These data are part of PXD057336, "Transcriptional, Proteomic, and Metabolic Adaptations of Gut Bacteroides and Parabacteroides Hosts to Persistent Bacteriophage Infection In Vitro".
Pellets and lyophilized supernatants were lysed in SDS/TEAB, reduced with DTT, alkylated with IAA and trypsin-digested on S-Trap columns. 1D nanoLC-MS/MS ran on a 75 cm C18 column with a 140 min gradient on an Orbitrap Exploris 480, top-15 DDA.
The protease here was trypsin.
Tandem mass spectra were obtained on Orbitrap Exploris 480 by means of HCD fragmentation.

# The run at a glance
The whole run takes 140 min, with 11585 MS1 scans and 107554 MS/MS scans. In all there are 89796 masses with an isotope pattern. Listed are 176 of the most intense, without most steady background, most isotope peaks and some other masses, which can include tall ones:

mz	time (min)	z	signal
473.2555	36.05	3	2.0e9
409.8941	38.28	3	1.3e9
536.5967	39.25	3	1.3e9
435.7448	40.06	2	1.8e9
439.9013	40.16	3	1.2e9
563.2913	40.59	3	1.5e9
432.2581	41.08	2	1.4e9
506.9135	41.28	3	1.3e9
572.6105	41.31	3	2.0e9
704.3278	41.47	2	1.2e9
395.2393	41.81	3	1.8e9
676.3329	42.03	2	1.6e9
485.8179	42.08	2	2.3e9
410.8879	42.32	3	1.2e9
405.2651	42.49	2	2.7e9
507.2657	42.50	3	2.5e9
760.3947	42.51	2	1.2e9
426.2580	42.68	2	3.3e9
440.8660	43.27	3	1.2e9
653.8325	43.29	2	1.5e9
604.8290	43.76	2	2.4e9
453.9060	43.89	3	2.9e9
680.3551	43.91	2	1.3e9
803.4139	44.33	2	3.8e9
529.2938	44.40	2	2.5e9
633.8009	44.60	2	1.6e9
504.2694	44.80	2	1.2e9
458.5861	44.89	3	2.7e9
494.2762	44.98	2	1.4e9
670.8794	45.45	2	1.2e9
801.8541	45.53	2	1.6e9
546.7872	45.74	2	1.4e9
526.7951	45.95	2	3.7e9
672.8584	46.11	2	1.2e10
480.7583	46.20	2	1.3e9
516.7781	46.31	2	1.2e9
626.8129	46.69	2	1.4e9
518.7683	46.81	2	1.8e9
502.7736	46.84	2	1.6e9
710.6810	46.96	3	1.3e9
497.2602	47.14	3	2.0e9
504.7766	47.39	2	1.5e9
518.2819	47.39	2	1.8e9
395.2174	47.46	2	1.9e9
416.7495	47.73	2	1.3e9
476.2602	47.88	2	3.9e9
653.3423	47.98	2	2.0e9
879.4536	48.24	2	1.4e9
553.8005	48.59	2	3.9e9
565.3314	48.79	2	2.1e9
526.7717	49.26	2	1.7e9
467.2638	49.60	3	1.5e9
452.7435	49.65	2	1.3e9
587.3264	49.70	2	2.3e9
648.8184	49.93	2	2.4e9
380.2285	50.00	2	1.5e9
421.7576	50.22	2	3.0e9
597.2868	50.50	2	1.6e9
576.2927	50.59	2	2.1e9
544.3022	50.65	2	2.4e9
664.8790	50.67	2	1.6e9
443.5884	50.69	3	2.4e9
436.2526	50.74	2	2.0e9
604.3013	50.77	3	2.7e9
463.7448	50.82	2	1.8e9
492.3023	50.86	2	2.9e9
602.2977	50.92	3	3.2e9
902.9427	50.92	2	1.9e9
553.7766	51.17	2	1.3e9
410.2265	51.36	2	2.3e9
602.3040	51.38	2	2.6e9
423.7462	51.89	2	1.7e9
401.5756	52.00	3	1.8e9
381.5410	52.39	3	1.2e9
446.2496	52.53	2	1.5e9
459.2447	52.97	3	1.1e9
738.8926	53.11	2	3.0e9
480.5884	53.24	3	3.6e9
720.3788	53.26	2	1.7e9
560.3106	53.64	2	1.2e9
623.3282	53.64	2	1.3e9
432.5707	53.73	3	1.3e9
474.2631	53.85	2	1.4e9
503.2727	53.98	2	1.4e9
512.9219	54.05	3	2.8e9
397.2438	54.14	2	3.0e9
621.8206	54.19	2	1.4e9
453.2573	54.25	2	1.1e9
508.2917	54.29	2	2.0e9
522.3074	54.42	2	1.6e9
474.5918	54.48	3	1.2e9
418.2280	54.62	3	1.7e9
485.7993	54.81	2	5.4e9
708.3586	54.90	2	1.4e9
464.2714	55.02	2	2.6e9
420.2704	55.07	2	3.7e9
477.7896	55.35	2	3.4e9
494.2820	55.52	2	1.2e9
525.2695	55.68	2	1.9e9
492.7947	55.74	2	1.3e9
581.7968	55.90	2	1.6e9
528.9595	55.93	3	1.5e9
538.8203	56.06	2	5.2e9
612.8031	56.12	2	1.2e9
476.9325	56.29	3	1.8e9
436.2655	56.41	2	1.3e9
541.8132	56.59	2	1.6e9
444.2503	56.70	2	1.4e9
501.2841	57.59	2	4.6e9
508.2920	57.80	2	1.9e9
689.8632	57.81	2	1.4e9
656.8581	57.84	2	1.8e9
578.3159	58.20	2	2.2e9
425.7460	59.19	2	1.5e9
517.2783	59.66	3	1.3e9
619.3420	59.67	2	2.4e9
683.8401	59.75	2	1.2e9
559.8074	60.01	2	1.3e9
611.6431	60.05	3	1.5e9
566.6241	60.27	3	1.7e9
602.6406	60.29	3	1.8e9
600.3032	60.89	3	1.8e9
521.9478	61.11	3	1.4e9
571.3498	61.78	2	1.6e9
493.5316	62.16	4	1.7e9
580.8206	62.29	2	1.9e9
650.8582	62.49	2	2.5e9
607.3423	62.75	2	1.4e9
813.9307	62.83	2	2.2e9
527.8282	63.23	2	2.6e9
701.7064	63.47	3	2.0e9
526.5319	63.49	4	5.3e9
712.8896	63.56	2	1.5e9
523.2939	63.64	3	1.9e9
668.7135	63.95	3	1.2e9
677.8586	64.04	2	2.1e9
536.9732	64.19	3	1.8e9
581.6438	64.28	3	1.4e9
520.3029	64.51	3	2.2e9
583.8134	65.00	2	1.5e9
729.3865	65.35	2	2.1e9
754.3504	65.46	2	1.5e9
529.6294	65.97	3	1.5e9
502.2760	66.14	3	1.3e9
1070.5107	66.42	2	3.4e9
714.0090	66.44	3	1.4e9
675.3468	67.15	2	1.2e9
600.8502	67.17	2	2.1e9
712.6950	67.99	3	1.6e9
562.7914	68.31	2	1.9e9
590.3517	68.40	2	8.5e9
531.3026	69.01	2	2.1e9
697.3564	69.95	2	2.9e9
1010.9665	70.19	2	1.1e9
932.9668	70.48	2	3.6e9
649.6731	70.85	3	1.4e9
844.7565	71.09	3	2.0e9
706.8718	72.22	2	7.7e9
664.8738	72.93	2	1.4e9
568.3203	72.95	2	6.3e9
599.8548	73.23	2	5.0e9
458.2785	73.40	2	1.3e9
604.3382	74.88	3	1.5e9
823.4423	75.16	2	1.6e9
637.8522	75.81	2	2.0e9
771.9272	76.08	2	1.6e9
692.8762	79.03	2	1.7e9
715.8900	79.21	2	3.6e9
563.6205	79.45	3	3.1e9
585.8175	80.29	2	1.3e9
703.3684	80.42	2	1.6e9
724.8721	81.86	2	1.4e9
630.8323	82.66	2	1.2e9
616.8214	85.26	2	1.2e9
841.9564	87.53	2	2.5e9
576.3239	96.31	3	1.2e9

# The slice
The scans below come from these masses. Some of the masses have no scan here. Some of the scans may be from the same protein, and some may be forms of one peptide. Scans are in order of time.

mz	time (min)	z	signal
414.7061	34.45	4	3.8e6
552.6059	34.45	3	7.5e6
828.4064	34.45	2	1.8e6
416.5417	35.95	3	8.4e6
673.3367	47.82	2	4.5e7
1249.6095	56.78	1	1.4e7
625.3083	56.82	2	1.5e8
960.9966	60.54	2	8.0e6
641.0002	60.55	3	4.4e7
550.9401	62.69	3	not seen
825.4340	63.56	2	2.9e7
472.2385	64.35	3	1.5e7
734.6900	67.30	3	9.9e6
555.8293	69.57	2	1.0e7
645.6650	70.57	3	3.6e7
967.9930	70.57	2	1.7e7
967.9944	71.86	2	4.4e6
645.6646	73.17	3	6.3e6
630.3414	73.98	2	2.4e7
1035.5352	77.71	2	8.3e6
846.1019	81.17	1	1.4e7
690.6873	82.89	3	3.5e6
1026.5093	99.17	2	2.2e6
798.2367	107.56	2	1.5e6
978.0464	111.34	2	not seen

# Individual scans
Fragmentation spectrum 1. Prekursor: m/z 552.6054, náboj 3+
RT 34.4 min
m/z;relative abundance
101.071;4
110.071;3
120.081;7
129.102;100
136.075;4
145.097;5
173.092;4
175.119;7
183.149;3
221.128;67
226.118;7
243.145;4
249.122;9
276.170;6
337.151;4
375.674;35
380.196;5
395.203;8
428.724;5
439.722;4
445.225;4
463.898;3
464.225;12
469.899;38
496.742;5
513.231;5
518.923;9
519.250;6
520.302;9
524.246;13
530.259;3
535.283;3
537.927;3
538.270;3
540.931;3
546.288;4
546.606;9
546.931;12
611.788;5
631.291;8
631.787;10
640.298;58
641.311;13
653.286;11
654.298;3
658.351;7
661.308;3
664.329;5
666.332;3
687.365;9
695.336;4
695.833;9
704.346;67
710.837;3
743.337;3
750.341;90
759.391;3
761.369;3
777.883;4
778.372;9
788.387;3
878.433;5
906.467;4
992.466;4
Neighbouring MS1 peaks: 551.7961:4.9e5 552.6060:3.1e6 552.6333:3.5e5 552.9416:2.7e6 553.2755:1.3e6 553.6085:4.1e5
Labelled peaks:
y1 175.119
y3 395.203
y4 524.246
y5 653.286
y6 750.341
y6++ 375.674
y7 878.433
y7++ 439.722
y8++ 496.742
y10++ 611.788
y11++ 640.298
y12++ 704.346
y12+++ 469.899
y13++ 777.883
y13+++ 518.923
b2 249.122
b5 535.283
b6 664.329
b7 778.372
b8 906.467
y11-H2O++ 631.291
y11-NH3++ 631.787
y12-H2O++ 695.336
y12-NH3++ 695.833
b8-NH3++ 445.225
a2 221.128
precursor-H2O+++ 546.606
precursor-NH3+++ 546.931
int. NK 243.145
int. FK 276.170
imm F 120.081
imm Y 136.075
Best hit: TFKGTENKPEEGYR, high, 99%
Protein: Glycoside hydrolase family 92 protein (DWZ95_20705, A0A415MY80, Bacteroides intestinalis)

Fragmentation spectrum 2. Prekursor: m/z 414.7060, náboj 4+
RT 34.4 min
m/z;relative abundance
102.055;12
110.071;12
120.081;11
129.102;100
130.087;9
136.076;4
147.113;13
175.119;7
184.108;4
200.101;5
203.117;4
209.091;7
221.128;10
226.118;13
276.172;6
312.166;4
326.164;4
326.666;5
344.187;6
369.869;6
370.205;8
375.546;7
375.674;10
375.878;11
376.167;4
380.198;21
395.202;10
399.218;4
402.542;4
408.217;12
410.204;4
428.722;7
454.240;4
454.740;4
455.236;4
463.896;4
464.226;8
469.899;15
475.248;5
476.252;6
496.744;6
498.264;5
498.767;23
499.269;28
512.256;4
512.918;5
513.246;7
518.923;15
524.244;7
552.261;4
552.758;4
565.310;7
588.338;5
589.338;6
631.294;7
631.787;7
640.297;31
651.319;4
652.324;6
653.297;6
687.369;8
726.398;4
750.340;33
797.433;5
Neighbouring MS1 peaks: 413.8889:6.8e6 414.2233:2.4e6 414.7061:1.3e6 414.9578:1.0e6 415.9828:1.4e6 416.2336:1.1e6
Same neutral mass as scan 1, at another charge and at about the same time. The peaks in common include that scan's y3, y4, y6, y6++, y8++, y11++, y12+++ and y13+++.
Labelled peaks:
y1 175.119
y3 395.202
y4 524.244
y6 750.340
y6++ 375.674
y8++ 496.744
y11++ 640.297
y12+++ 469.899
y13+++ 518.923
y9-H2O++ 552.261
y11-NH3++ 631.787
a2 221.128
precursor-H2O++++ 410.204
imm E 102.055
imm F 120.081
imm Y 136.076
y9-H2O++ iso1 552.758
Best hit: TFKGTENKPEEGYR, high, 99%
Protein: Glycoside hydrolase family 92 protein (DWZ95_20705, A0A415MY80, Bacteroides intestinalis)

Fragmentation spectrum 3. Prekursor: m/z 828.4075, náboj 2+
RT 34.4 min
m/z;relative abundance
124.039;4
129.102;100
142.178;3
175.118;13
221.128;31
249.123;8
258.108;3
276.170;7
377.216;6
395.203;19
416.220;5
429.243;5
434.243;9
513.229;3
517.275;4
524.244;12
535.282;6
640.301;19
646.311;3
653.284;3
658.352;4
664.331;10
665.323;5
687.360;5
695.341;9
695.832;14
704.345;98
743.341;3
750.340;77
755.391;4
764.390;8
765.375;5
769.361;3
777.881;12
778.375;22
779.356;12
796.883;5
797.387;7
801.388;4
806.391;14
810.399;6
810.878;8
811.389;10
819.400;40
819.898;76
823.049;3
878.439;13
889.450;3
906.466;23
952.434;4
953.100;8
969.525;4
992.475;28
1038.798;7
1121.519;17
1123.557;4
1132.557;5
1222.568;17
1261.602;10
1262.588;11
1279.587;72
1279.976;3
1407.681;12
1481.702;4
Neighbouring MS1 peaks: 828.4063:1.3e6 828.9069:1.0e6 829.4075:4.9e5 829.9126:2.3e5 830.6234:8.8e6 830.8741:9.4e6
The same neutral mass as scan 2, at another charge and at about the same time. Recurring here: that scan's y1, y3, y4, y6 and y11++.
Labelled peaks:
y1 175.118
y3 395.203
y4 524.244
y5 653.284
y6 750.340
y7 878.439
y8 992.475
y9 1121.519
y10 1222.568
y11 1279.587
y11++ 640.301
y12 1407.681
y12++ 704.345
y13++ 777.881
b2 249.123
b3 377.216
b4 434.243
b5 535.282
b6 664.331
b7 778.375
b8 906.466
b10 1132.557
b11 1261.602
b13 1481.702
y12-H2O++ 695.341
y12-NH3++ 695.832
y13-NH3++ 769.361
b5-H2O 517.275
b6-H2O 646.311
b8-NH3 889.450
a2 221.128
precursor-H2O++ 819.400
precursor-NH3++ 819.898
int. FK 276.170
Best hit: TFKGTENKPEEGYR, high, 99%
Protein: Glycoside hydrolase family 92 protein (DWZ95_20705, A0A415MY80, Bacteroides intestinalis)

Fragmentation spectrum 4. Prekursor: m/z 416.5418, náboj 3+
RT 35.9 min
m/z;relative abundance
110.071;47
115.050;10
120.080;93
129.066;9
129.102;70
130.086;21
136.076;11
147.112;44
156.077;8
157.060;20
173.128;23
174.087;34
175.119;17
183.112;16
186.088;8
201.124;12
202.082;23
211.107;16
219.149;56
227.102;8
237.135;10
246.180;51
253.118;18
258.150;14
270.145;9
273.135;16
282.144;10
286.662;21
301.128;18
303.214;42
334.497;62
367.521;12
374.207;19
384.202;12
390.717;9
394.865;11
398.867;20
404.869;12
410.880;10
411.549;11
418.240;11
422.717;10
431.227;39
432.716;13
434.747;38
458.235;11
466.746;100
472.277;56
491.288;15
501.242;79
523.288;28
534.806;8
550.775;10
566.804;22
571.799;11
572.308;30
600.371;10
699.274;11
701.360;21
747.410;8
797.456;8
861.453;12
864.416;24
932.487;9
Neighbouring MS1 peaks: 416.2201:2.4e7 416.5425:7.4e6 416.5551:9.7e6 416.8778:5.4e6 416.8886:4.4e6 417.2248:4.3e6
Labelled peaks:
y1 175.119
y2 303.214
y3 418.240
y4++ 258.150
y5 572.308
y5++ 286.662
y6 701.360
y7 864.416
y7++ 432.716
y8++ 501.242
y8+++ 334.497
y9++ 550.775
y9+++ 367.521
b3 384.202
a2 219.149
imm H 110.071
imm F 120.080
imm Y 136.076
Best hit: FVHYEGPDKR, high, 99%
Protein: Endonuclease/exonuclease/phosphatase family protein (DWX27_04560, A0A412PGZ5, Bacteroides intestinalis)
Likely also present: NSLANM[+15.9949]KPEVK (3+), giving y1 147.112, b2 202.082, y2 246.180, y4 472.277, y5 600.371, y6 747.410, y7 861.453, y8 932.487

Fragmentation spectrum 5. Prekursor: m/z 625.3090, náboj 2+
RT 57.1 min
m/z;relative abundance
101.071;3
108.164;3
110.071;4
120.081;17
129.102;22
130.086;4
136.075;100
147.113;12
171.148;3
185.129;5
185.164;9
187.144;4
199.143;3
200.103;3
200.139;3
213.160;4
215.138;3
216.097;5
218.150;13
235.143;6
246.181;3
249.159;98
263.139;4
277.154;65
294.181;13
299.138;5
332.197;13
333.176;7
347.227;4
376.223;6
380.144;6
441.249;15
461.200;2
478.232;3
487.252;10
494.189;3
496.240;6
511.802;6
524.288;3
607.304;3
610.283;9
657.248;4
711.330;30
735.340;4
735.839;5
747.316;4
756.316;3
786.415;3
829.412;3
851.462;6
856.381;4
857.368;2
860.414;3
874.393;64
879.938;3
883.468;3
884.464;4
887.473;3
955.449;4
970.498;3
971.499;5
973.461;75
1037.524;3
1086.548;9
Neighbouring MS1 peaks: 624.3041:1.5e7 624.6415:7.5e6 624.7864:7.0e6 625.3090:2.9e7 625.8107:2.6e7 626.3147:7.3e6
Labelled peaks:
y1 147.113
y2 218.150
y3 333.176
y4 496.240
y5 610.283
y6 711.330
y7 874.393
y8 973.461
y9 1086.548
b2 277.154
b3 376.223
y1-H2O 129.102
y1-NH3 130.086
y2-H2O 200.139
y4-H2O 478.232
y7-H2O 856.381
y7-NH3 857.368
y8-H2O 955.449
a2 249.159
int. LV-CO 185.164
int. LV 213.160
int. TN 216.097
int. VY-CO 235.143
int. VY 263.139
int. TNYD 494.189
imm Y 136.075
Best hit: YLVYTNYDAK, high, 99%
Protein: DUF4136 domain-containing protein (DWX27_13710, A0A3E4KWV8, Bacteroides intestinalis)

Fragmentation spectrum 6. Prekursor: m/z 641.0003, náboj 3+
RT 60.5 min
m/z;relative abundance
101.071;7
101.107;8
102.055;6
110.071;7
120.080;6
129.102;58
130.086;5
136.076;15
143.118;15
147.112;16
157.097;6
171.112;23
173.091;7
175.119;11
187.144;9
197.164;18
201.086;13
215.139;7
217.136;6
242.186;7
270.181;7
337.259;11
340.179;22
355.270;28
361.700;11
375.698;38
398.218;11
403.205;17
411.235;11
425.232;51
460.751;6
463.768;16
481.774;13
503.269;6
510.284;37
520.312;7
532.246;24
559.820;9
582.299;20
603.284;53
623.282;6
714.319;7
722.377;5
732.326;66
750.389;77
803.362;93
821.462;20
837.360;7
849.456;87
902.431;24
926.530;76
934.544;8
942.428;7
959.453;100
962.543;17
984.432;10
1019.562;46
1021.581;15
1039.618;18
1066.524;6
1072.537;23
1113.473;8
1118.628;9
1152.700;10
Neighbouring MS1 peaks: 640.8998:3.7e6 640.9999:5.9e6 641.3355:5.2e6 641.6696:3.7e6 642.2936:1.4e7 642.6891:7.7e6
Labelled peaks:
y1 175.119
y3 403.205
y4 532.246
y5 603.284
y6 732.326
y7 803.362
y8 902.431
y9 959.453
y10 1072.537
b6 582.299
b7++ 340.179
b8 750.389
b8++ 375.698
b9 849.456
b9++ 425.232
b10 962.543
b10++ 481.774
b11 1019.562
b11++ 510.284
b12 1118.628
b12++ 559.820
y6-H2O 714.319
y9-NH3 942.428
a9 821.462
a10 934.544
int. GV-CO 129.102
int. AV-CO 143.118
int. GV 157.097
int. AV 171.112
int. AE-CO 173.091
int. AE 201.086
int. VIG 270.181
imm E 102.055
Best hit: DRVPGGPAVIGVAEAENNR, high, 99%
Protein: Endonuclease/exonuclease/phosphatase family protein (DWX27_04560, A0A412PGZ5, Bacteroides intestinalis)
Likely also present: KLLPQIEAQLK (2+), giving y1 147.112, b2 242.186, b3 355.270, y8 926.530, y9 1039.618, y10 1152.700

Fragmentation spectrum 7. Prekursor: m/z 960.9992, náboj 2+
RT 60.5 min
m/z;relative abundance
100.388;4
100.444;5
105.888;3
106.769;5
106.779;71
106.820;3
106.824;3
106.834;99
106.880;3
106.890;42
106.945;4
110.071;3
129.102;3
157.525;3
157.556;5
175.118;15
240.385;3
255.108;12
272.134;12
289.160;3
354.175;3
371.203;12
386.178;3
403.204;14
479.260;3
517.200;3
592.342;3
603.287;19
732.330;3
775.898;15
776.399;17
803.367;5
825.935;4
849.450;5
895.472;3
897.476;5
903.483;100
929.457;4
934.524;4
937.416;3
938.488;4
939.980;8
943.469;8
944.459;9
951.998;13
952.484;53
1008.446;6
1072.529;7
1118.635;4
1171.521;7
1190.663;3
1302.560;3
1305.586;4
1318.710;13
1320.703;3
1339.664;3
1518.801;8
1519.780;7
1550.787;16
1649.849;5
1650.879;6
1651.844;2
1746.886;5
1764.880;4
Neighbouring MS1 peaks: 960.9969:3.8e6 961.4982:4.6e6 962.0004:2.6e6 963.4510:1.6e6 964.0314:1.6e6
The same neutral mass as scan 6, at another charge and at about the same time. Recurring here: scan 6's b9, b12, y1, y3, y5, y6, y7 and y10.
Labelled peaks:
y1 175.118
y2 289.160
y3 403.204
y5 603.287
y6 732.330
y7 803.367
y10 1072.529
y16 1550.787
y16++ 775.898
y17 1649.849
y18++ 903.483
b2 272.134
b3 371.203
b9 849.450
b12 1118.635
b14 1318.710
b16 1518.801
b18 1746.886
y3-NH3 386.178
b2-NH3 255.108
b3-NH3 354.175
precursor-H2O++ 951.998
precursor-NH3++ 952.484
int. PGGPAV 479.260
y16++ iso1 776.399
Best hit: DRVPGGPAVIGVAEAENNR, high, 99%
Protein: Endonuclease/exonuclease/phosphatase family protein (DWX27_04560, A0A412PGZ5, Bacteroides intestinalis)

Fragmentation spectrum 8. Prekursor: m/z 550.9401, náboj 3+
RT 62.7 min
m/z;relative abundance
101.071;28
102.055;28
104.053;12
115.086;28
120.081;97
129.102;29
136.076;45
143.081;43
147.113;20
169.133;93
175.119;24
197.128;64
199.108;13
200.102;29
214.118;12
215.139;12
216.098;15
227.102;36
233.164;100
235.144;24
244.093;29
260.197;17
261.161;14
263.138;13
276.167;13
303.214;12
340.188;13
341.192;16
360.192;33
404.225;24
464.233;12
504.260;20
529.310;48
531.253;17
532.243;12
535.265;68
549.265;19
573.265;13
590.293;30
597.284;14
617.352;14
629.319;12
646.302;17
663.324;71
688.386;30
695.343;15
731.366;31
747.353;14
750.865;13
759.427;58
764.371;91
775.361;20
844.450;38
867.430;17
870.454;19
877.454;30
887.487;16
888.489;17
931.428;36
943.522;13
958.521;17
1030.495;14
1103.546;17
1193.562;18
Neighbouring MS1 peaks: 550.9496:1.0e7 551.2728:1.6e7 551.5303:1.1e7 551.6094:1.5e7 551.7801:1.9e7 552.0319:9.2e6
Labelled peaks: nothing assigned
Best hit: none found
Some peaks fit a peptide that may have been co-isolated: DKFQAINEANEVLSDPEKR (4+), giving y1 175.119, y2 303.214, y4 529.310, b5 590.293, y6 731.366, y7 844.450, y8 943.522

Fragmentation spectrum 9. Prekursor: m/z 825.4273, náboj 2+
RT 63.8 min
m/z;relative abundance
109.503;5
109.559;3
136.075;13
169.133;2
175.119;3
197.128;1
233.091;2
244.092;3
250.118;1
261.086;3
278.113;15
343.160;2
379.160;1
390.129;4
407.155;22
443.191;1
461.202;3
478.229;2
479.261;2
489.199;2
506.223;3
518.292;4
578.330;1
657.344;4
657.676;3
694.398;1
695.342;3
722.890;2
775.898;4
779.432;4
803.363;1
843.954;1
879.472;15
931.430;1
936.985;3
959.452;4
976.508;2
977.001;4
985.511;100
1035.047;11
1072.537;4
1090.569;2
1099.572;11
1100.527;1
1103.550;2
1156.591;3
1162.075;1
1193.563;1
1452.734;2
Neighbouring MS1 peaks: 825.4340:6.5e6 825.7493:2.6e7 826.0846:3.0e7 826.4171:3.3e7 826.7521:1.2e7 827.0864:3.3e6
Compared with scan 6, the neutral mass is about 271.14 Da lighter. Shared peaks include scan 6's y1, y7, y9 and y10. Moved by the same mass: that scan's b8 to 479.261 (b6 here), b9 to 578.330 (b7 here).
Labelled peaks:
y1 175.119
y7 803.363
y9 959.452
y10 1072.537
y16++ 775.898
b2 197.128
b6 479.261
b7 578.330
a2 169.133
Best hit: VPGGPAVIGVAEAENNR, fairly high, 90%
Protein: Endonuclease/exonuclease/phosphatase family protein (DWX27_04560, A0A412PGZ5, Bacteroides intestinalis)
Likely also present: YNEVPDAELPRTESLKDTIER (3+), giving b2 278.113, b3 407.155, b4 506.223, y4 518.292, y9 1090.569

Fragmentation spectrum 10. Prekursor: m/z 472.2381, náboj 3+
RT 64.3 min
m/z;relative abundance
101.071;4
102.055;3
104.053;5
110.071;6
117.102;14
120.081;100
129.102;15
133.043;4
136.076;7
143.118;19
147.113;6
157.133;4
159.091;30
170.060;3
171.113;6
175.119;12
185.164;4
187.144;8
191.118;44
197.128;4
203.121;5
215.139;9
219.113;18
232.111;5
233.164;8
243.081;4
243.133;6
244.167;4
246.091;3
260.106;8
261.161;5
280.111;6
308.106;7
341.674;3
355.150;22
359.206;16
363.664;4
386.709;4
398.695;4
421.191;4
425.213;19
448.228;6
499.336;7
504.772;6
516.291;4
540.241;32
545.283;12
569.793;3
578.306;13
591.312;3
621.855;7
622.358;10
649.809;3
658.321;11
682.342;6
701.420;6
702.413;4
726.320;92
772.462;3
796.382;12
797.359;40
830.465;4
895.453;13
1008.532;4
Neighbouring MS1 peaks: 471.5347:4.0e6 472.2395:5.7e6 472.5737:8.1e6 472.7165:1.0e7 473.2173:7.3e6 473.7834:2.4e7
Labelled peaks:
y1 175.119
y3 359.206
y4 545.283
y5 682.342
y5++ 341.674
y6 796.382
y6++ 398.695
y7 895.453
y7++ 448.228
y8 1008.532
y8++ 504.772
y9++ 578.306
y10++ 658.321
b2 260.106
y9-NH3++ 569.793
y10-NH3++ 649.809
a2 232.111
int. C[+57.0215]FI 421.191
imm H 110.071
imm F 120.081
imm C(cam) 133.043
imm W 159.091
Best hit: VC[+57.0215]FIVNHWPSR, high, 99%
Protein: Endonuclease/exonuclease/phosphatase family protein (DWX27_04560, A0A412PGZ5, Bacteroides intestinalis)
Likely also present: FAWDSYR (2+), giving b2 219.113, y3 425.213, y4 540.241, y5 726.320, y6 797.359

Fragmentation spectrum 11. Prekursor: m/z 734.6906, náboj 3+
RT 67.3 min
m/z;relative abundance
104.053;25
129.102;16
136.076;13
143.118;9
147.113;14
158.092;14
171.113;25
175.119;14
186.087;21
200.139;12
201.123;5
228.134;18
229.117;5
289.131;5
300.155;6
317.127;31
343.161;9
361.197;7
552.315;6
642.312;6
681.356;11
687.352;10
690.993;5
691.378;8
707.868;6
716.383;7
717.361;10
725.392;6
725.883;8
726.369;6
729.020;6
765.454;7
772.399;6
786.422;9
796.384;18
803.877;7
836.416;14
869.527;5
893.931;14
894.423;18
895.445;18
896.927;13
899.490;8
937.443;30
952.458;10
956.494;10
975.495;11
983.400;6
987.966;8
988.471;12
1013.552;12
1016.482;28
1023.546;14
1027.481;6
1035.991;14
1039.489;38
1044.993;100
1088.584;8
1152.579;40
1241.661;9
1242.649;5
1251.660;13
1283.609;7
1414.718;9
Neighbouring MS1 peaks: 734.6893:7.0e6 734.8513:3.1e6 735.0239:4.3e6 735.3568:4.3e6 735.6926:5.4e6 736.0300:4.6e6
Labelled peaks:
y1 175.119
y4 552.315
y5 681.356
y6 796.384
y7 895.445
y8 1023.546
y9 1152.579
y10 1251.660
y11 1414.718
y11++ 707.868
y13++ 836.416
y14++ 893.931
y15++ 937.443
y16++ 987.966
y17++ 1016.482
y18++ 1044.993
b2 171.113
b3 228.134
y1-NH3 158.092
y18-H2O++ 1035.991
a2 143.118
a3 200.139
precursor-NH3+++ 729.020
int. VE-CO 201.123
int. VE 229.117
imm Y 136.076
y16++ iso1 988.471
Best hit: IGGTSDEQYVEKVDEYTIR, high, 99%
Protein: Glycoside hydrolase family 92 protein (DWZ95_20705, A0A415MY80, Bacteroides intestinalis)
Likely also present: NAMLSNM[+15.9949]AC[+57.0215]SLIK (2+), giving y1 147.113, b2 186.087, b3 317.127, y6 691.378, y8 952.458, y9 1039.489, y11 1283.609

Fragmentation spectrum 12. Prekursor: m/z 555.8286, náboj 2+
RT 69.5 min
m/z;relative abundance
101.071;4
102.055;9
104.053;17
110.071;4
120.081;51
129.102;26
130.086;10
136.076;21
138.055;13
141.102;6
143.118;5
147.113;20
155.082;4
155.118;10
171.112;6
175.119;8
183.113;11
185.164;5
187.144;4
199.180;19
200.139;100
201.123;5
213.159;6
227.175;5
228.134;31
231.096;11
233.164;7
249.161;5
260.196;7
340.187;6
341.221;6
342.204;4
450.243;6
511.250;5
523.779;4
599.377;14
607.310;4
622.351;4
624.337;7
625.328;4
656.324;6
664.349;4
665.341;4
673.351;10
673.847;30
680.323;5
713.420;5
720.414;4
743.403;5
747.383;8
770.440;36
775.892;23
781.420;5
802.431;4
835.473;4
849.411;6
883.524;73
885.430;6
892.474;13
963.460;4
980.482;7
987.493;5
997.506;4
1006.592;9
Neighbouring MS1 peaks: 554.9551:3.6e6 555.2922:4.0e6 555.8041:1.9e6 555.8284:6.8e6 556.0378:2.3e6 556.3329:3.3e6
Labelled peaks:
y1 147.113
y2 260.196
y5 599.377
y6 713.420
y7 770.440
y8 883.524
b2 228.134
b3 341.221
y1-H2O 129.102
y1-NH3 130.086
a2 200.139
int. PEL 340.187
imm E 102.055
Best hit: NILGNPELLK, high, 99%
Protein: Peptidase M16 inactive domain protein (BILFYP9_03969, A0A6N2WYE6, Bacteroides intestinalis)

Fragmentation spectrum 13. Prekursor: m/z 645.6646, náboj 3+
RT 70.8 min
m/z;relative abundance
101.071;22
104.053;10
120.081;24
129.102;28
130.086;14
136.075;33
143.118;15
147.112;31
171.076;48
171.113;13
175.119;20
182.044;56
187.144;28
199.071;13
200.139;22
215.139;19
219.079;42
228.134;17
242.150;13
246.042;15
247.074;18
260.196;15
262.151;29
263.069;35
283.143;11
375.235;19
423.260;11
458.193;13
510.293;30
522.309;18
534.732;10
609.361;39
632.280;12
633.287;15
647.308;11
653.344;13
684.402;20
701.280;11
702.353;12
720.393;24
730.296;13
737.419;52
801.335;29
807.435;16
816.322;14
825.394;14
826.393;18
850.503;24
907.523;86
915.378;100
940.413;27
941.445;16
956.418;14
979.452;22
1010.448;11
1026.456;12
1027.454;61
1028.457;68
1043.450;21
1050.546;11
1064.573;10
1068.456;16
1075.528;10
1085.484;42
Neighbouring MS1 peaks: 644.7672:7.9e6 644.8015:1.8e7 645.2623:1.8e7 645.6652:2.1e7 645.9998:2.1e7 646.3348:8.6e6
Labelled peaks:
y1 147.112
y2 260.196
y3 423.260
y4 510.293
y5 609.361
y6 737.419
y7 850.503
y8 907.523
b6 730.296
b7 801.335
b8 915.378
b8++ 458.193
b9 1028.457
b10 1085.484
y1-H2O 129.102
y1-NH3 130.086
y6-NH3 720.393
b9-H2O 1010.448
b10-NH3 1068.456
b10-NH3++ 534.732
int. LG-CO 143.118
int. LG 171.113
int. NL-CO 200.139
int. NL 228.134
int. LQ 242.150
imm Q 101.071
imm Y 136.075
Best hit: VDDRDEANLGLQVSYIK, high, 99%
Protein: DUF4136 domain-containing protein (DWX27_13710, A0A3E4KWV8, Bacteroides intestinalis)

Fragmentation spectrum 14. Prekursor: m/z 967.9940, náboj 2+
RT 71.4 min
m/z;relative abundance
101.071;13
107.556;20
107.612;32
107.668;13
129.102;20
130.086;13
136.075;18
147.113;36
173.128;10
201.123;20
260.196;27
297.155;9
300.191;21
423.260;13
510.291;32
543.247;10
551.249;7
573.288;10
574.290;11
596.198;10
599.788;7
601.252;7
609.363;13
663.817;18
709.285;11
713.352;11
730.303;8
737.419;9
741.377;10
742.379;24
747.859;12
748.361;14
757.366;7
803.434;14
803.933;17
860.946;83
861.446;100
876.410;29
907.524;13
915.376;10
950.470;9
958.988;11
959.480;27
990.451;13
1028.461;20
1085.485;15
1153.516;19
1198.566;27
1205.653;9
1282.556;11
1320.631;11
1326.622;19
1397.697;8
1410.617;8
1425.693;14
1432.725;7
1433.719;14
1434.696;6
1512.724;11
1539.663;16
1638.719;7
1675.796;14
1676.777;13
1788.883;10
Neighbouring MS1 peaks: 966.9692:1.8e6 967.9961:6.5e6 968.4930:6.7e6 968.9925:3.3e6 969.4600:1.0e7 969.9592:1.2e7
Same neutral mass as scan 13, at another charge. The peaks in common include that scan's b10, y1, y2, y3, y4, y5, y6 and y8.
Labelled peaks:
y1 147.113
y2 260.196
y3 423.260
y4 510.291
y5 609.363
y6 737.419
y8 907.524
y14++ 803.434
y15++ 860.946
b5 601.252
b6 730.303
b8 915.376
b9 1028.461
b10 1085.485
b10++ 543.247
b11 1198.566
b11++ 599.788
b12 1326.622
b12++ 663.817
b13 1425.693
b13++ 713.352
b14 1512.724
b15 1675.796
b16 1788.883
y1-H2O 129.102
y1-NH3 130.086
y13-NH3 1432.725
b14-H2O++ 747.859
b14-NH3++ 748.361
a13 1397.697
precursor-H2O++ 958.988
precursor-NH3++ 959.480
imm Q 101.071
imm Y 136.075
y14++ iso1 803.933
y15++ iso1 861.446
Best hit: VDDRDEANLGLQVSYIK, high, 99%
Protein: DUF4136 domain-containing protein (DWX27_13710, A0A3E4KWV8, Bacteroides intestinalis)

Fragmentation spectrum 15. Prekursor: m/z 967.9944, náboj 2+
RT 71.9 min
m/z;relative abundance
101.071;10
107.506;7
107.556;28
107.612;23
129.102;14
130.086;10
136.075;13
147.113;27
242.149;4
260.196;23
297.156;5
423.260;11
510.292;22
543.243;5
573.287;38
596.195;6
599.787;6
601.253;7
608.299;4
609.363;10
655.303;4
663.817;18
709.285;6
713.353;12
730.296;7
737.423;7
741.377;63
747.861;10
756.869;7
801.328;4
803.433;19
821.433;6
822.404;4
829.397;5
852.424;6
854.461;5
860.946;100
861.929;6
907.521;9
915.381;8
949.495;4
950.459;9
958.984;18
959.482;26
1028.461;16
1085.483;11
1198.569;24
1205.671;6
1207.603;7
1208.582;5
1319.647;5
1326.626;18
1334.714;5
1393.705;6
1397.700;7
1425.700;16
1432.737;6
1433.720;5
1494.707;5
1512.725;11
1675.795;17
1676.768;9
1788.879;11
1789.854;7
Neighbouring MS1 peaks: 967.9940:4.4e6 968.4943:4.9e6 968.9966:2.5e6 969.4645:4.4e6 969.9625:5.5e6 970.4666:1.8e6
The same precursor as scan 14 and at about the same time. The peaks in common include scan 14's y2, y3, y4, y5, y6, y8, y14++ and y15++.
Labelled peaks:
y1 147.113
y2 260.196
y3 423.260
y4 510.292
y5 609.363
y6 737.423
y8 907.521
y12 1334.714
y14++ 803.433
y15++ 860.946
b5 601.253
b6 730.296
b7 801.328
b8 915.381
b9 1028.461
b10 1085.483
b10++ 543.243
b11 1198.569
b11++ 599.787
b12 1326.626
b12++ 663.817
b13 1425.700
b13++ 713.353
b14 1512.725
b14++ 756.869
b15 1675.795
b16 1788.879
y1-H2O 129.102
y1-NH3 130.086
y13-NH3 1432.737
y15-NH3++ 852.424
b12-NH3++ 655.303
b14-H2O 1494.707
b14-H2O++ 747.861
b15-H2O++ 829.397
a13 1397.700
precursor-H2O++ 958.984
precursor-NH3++ 959.482
int. LQ 242.149
imm Q 101.071
imm Y 136.075
Best hit: VDDRDEANLGLQVSYIK, high, 99%
Protein: DUF4136 domain-containing protein (DWX27_13710, A0A3E4KWV8, Bacteroides intestinalis)

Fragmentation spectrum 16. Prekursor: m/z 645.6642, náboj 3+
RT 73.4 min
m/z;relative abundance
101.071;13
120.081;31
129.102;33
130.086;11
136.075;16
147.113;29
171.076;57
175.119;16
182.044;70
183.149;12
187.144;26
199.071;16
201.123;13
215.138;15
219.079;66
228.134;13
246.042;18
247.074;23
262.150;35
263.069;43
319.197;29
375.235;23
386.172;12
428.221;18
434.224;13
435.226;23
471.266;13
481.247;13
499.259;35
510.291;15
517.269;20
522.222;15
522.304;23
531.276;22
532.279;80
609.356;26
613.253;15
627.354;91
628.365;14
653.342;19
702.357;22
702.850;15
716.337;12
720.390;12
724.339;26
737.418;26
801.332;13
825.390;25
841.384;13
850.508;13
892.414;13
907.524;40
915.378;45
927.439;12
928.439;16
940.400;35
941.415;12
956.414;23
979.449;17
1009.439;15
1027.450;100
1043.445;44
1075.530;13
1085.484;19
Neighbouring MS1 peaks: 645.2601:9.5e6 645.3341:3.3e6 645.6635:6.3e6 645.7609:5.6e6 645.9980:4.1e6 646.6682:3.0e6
Same precursor as scan 13, but 3 min later. Shared peaks include that scan's b8, b10, y1, y4, y5, y6, y7 and y8.
Labelled peaks:
y1 147.113
y4 510.291
y5 609.356
y6 737.418
y7 850.508
y8 907.524
b7 801.332
b8 915.378
b10 1085.484
y1-H2O 129.102
y1-NH3 130.086
y6-NH3 720.390
imm Q 101.071
imm Y 136.075
Best hit: VDDRDEANLGLQVSYIK, high, 99%
Protein: DUF4136 domain-containing protein (DWX27_13710, A0A3E4KWV8, Bacteroides intestinalis)

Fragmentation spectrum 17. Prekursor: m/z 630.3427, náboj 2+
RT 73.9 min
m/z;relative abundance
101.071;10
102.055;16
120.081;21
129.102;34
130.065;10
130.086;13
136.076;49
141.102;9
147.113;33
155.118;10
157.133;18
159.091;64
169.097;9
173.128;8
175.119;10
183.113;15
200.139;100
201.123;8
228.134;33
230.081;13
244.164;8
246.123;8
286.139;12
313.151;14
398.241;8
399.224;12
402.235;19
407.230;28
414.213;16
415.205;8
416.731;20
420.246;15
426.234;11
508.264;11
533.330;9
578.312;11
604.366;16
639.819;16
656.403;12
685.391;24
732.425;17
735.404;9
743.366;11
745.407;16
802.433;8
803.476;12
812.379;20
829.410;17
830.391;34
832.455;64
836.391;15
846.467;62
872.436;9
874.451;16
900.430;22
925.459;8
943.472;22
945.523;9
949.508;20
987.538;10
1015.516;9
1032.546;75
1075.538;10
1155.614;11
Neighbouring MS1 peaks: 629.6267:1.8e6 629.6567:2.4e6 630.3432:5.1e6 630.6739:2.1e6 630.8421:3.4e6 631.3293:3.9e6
Labelled peaks:
y1 147.113
y4 420.246
y5 533.330
y6 604.366
y7 732.425
y8 846.467
y9 1032.546
b2 228.134
b3 414.213
y1-H2O 129.102
y1-NH3 130.086
y4-H2O 402.235
y9-NH3 1015.516
y9-NH3++ 508.264
a2 200.139
imm Q 101.071
imm W 159.091
Best hit: NLWNQALSSVK, high, 99%
Protein: Glycoside hydrolase family 92 protein (DWZ95_20705, A0A415MY80, Bacteroides intestinalis)
Likely also present: SWDRVNAALENEEIIK (3+), giving y6 745.407, y7 874.451, b8 900.430, y8 987.538

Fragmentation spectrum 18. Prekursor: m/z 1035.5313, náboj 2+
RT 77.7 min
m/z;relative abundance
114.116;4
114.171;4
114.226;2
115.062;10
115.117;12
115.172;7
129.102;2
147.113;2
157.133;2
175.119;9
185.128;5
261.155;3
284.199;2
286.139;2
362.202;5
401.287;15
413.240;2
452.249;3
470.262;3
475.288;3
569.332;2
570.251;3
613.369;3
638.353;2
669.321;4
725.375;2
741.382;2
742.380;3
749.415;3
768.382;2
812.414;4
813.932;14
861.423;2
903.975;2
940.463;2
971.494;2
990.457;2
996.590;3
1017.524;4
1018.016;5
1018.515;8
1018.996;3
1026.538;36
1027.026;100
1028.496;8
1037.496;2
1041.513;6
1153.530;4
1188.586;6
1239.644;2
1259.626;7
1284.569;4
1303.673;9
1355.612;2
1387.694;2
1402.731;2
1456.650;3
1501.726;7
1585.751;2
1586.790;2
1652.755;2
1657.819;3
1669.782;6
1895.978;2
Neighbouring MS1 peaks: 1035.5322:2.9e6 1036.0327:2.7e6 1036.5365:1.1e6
Labelled peaks:
y1 147.113
y2 261.155
y3 362.202
y4 475.288
y5 638.353
y6 725.375
y7 812.414
y8 940.463
y9 1041.513
y10 1188.586
y11 1259.626
y12 1387.694
y13 1501.726
y15 1657.819
b2 185.128
b3 284.199
b4 413.240
b5 470.262
b6 569.332
y1-H2O 129.102
b5-H2O 452.249
a2 157.133
precursor-H2O++ 1026.538
precursor-NH3++ 1027.026
int. VEG 286.139
Best hit: LAVEGVNQAFTQSSYLTNK, high, 99%
Protein: DUF4136 domain-containing protein (DWX27_13710, A0A3E4KWV8, Bacteroides intestinalis)

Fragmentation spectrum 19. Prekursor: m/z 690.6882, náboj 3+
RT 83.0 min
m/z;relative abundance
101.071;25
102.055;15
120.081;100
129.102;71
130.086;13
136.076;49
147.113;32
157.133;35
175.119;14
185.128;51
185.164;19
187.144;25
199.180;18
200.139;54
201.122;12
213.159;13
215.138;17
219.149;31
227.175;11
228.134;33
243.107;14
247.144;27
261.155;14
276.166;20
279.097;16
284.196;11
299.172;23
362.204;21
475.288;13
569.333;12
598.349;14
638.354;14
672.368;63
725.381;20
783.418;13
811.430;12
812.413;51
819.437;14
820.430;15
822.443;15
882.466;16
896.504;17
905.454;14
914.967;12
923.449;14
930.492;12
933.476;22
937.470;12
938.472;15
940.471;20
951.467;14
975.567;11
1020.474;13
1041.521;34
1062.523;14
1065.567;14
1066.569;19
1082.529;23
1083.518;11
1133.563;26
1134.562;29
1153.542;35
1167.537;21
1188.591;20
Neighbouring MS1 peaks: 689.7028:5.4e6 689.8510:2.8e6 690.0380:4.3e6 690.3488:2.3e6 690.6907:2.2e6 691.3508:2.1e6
Same neutral mass as scan 18, at another charge, but 5 min later. Shared peaks include that scan's y3, y4, y5, y6, y7, y8, y9 and y10.
Labelled peaks:
y1 147.113
y2 261.155
y3 362.204
y4 475.288
y5 638.354
y6 725.381
y7 812.413
y8 940.471
y9 1041.521
y10 1188.591
b2 185.128
b3 284.196
b6 569.333
b8 811.430
b9 882.466
y1-H2O 129.102
y1-NH3 130.086
y8-NH3 923.449
a2 157.133
imm Q 101.071
imm E 102.055
imm F 120.081
imm Y 136.076
Best hit: LAVEGVNQAFTQSSYLTNK, high, 99%
Protein: DUF4136 domain-containing protein (DWX27_13710, A0A3E4KWV8, Bacteroides intestinalis)

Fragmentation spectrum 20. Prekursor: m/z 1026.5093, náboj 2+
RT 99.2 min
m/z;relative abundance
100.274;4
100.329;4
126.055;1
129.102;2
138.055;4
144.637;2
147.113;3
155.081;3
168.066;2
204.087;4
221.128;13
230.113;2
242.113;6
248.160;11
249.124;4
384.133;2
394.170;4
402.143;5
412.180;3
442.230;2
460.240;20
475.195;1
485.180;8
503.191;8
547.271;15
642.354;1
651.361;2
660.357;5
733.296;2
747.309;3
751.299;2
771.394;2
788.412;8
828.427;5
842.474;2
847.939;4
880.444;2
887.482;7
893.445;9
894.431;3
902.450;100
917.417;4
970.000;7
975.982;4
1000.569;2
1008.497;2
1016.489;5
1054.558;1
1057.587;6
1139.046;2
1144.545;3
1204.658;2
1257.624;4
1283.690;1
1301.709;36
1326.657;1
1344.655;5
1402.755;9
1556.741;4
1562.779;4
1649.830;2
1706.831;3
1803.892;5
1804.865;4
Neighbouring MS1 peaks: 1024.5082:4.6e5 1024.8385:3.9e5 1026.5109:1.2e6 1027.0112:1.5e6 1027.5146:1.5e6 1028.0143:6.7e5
Labelled peaks:
y1 147.113
y2 248.160
y4 460.240
y5 547.271
y6 660.357
y7 788.412
y8 887.482
y9 1000.569
y10 1057.587
y11 1204.658
y12 1301.709
y12++ 651.361
y13 1402.755
y14 1562.779
y15 1649.830
y16 1706.831
y17 1803.892
y17++ 902.450
y18++ 975.982
b2 249.124
b7 751.299
b17 1804.865
y1-H2O 129.102
y4-H2O 442.230
y7-NH3 771.394
y12-H2O 1283.690
y17-H2O++ 893.445
b7-H2O 733.296
a2 221.128
int. PG 155.081
int. PGS 242.113
int. PGSC[+57.0215] 402.143
int. PGSC[+57.0215]T 503.191
Best hit: TFPGSC[+57.0215]TPFGLVQLSPDTK, high, 99%
Protein: Glycoside hydrolase family 92 protein (DWZ95_20705, A0A415MY80, Bacteroides intestinalis)

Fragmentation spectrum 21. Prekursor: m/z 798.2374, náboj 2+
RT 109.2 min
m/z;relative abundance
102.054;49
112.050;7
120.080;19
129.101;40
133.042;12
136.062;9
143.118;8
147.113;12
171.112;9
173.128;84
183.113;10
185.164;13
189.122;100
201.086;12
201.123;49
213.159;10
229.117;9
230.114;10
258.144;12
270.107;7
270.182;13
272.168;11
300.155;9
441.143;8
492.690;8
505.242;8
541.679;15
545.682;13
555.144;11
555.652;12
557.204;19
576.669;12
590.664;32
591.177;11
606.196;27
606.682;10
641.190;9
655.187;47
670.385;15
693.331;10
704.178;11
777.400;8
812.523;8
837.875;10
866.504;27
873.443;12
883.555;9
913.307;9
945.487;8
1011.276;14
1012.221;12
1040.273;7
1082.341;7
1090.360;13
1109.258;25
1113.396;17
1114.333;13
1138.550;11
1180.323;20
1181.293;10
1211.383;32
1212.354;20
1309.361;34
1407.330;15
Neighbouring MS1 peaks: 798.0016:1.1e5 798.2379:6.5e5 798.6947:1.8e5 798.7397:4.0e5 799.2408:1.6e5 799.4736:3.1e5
Labelled peaks: nothing assigned
Best hit: unassigned

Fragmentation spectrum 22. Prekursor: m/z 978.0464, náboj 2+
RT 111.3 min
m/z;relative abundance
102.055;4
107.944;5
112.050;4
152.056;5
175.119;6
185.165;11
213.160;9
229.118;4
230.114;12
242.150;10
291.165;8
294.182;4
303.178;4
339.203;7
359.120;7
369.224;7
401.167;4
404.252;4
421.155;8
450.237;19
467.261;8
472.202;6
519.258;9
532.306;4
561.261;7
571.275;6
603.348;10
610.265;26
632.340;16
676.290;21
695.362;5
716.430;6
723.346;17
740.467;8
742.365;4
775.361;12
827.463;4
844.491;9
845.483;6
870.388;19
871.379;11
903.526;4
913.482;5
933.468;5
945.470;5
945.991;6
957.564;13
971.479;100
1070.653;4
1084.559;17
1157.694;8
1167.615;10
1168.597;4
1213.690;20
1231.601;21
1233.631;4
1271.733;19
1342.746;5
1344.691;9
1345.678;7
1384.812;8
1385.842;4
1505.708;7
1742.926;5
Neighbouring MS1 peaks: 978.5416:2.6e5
Labelled peaks:
y3 291.165
y4 404.252
y5 532.306
y6 603.348
y7 716.430
y8 844.491
y9 957.564
y10 1070.653
y11 1157.694
y12 1271.733
y13 1384.812
y16 1742.926
b2 213.160
b5 571.275
y8-NH3 827.463
a2 185.165
imm E 102.055
Best hit: LVNDEINSLIQIAQLSGK, high, 99%
Protein: Glycoside hydrolase family 92 protein (DWZ95_20705, A0A415MY80, Bacteroides intestinalis)

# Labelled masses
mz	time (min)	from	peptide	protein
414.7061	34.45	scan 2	TFKGTENKPEEGYR	Glycoside hydrolase family 92 protein (A0A415MY80)
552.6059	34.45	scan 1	TFKGTENKPEEGYR	Glycoside hydrolase family 92 protein (A0A415MY80)
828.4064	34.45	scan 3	TFKGTENKPEEGYR	Glycoside hydrolase family 92 protein (A0A415MY80)
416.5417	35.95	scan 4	FVHYEGPDKR	Endonuclease/exonuclease/phosphatase family protein (A0A412PGZ5)
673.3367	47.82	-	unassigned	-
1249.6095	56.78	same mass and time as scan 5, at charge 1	YLVYTNYDAK	DUF4136 domain-containing protein (A0A3E4KWV8)
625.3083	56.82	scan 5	YLVYTNYDAK	DUF4136 domain-containing protein (A0A3E4KWV8)
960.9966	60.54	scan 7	DRVPGGPAVIGVAEAENNR	Endonuclease/exonuclease/phosphatase family protein (A0A412PGZ5)
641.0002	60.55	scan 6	DRVPGGPAVIGVAEAENNR	Endonuclease/exonuclease/phosphatase family protein (A0A412PGZ5)
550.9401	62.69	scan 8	unassigned	-
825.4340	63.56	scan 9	VPGGPAVIGVAEAENNR	Endonuclease/exonuclease/phosphatase family protein (A0A412PGZ5)
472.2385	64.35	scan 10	VC[+57.0215]FIVNHWPSR	Endonuclease/exonuclease/phosphatase family protein (A0A412PGZ5)
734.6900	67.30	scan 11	IGGTSDEQYVEKVDEYTIR	Glycoside hydrolase family 92 protein (A0A415MY80)
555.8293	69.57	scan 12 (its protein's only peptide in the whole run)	NILGNPELLK	Peptidase M16 inactive domain protein (A0A6N2WYE6) (rests on one peptide)
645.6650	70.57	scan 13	VDDRDEANLGLQVSYIK	DUF4136 domain-containing protein (A0A3E4KWV8)
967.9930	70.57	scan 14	VDDRDEANLGLQVSYIK	DUF4136 domain-containing protein (A0A3E4KWV8)
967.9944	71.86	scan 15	VDDRDEANLGLQVSYIK	DUF4136 domain-containing protein (A0A3E4KWV8)
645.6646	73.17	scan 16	VDDRDEANLGLQVSYIK	DUF4136 domain-containing protein (A0A3E4KWV8)
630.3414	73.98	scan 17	NLWNQALSSVK	Glycoside hydrolase family 92 protein (A0A415MY80)
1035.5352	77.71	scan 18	LAVEGVNQAFTQSSYLTNK	DUF4136 domain-containing protein (A0A3E4KWV8)
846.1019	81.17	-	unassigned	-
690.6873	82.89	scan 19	LAVEGVNQAFTQSSYLTNK	DUF4136 domain-containing protein (A0A3E4KWV8)
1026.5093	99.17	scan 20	TFPGSC[+57.0215]TPFGLVQLSPDTK	Glycoside hydrolase family 92 protein (A0A415MY80)
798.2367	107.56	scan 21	unassigned	-
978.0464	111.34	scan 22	LVNDEINSLIQIAQLSGK	Glycoside hydrolase family 92 protein (A0A415MY80)

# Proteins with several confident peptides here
- Scans 1, 2, 3, 11, 17, 20 and 22: 5 peptides of Glycoside hydrolase family 92 protein (DWZ95_20705, A0A415MY80, Bacteroides intestinalis). These scans cover residues 51-69, 116-129, 186-204, 334-344 and 415-432 of its 767 residues.
- Scans 4, 6, 7, 9 and 10: 4 peptides of Endonuclease/exonuclease/phosphatase family protein (DWX27_04560, A0A412PGZ5, Bacteroides intestinalis). These scans cover residues 81-99, 115-124 and 173-183 of its 335 residues.
- Scans 5, 13, 14, 15, 16, 18 and 19: 3 peptides of DUF4136 domain-containing protein (DWX27_13710, A0A3E4KWV8, Bacteroides intestinalis). These scans cover residues 30-39, 90-106 and 192-210 of its 210 residues.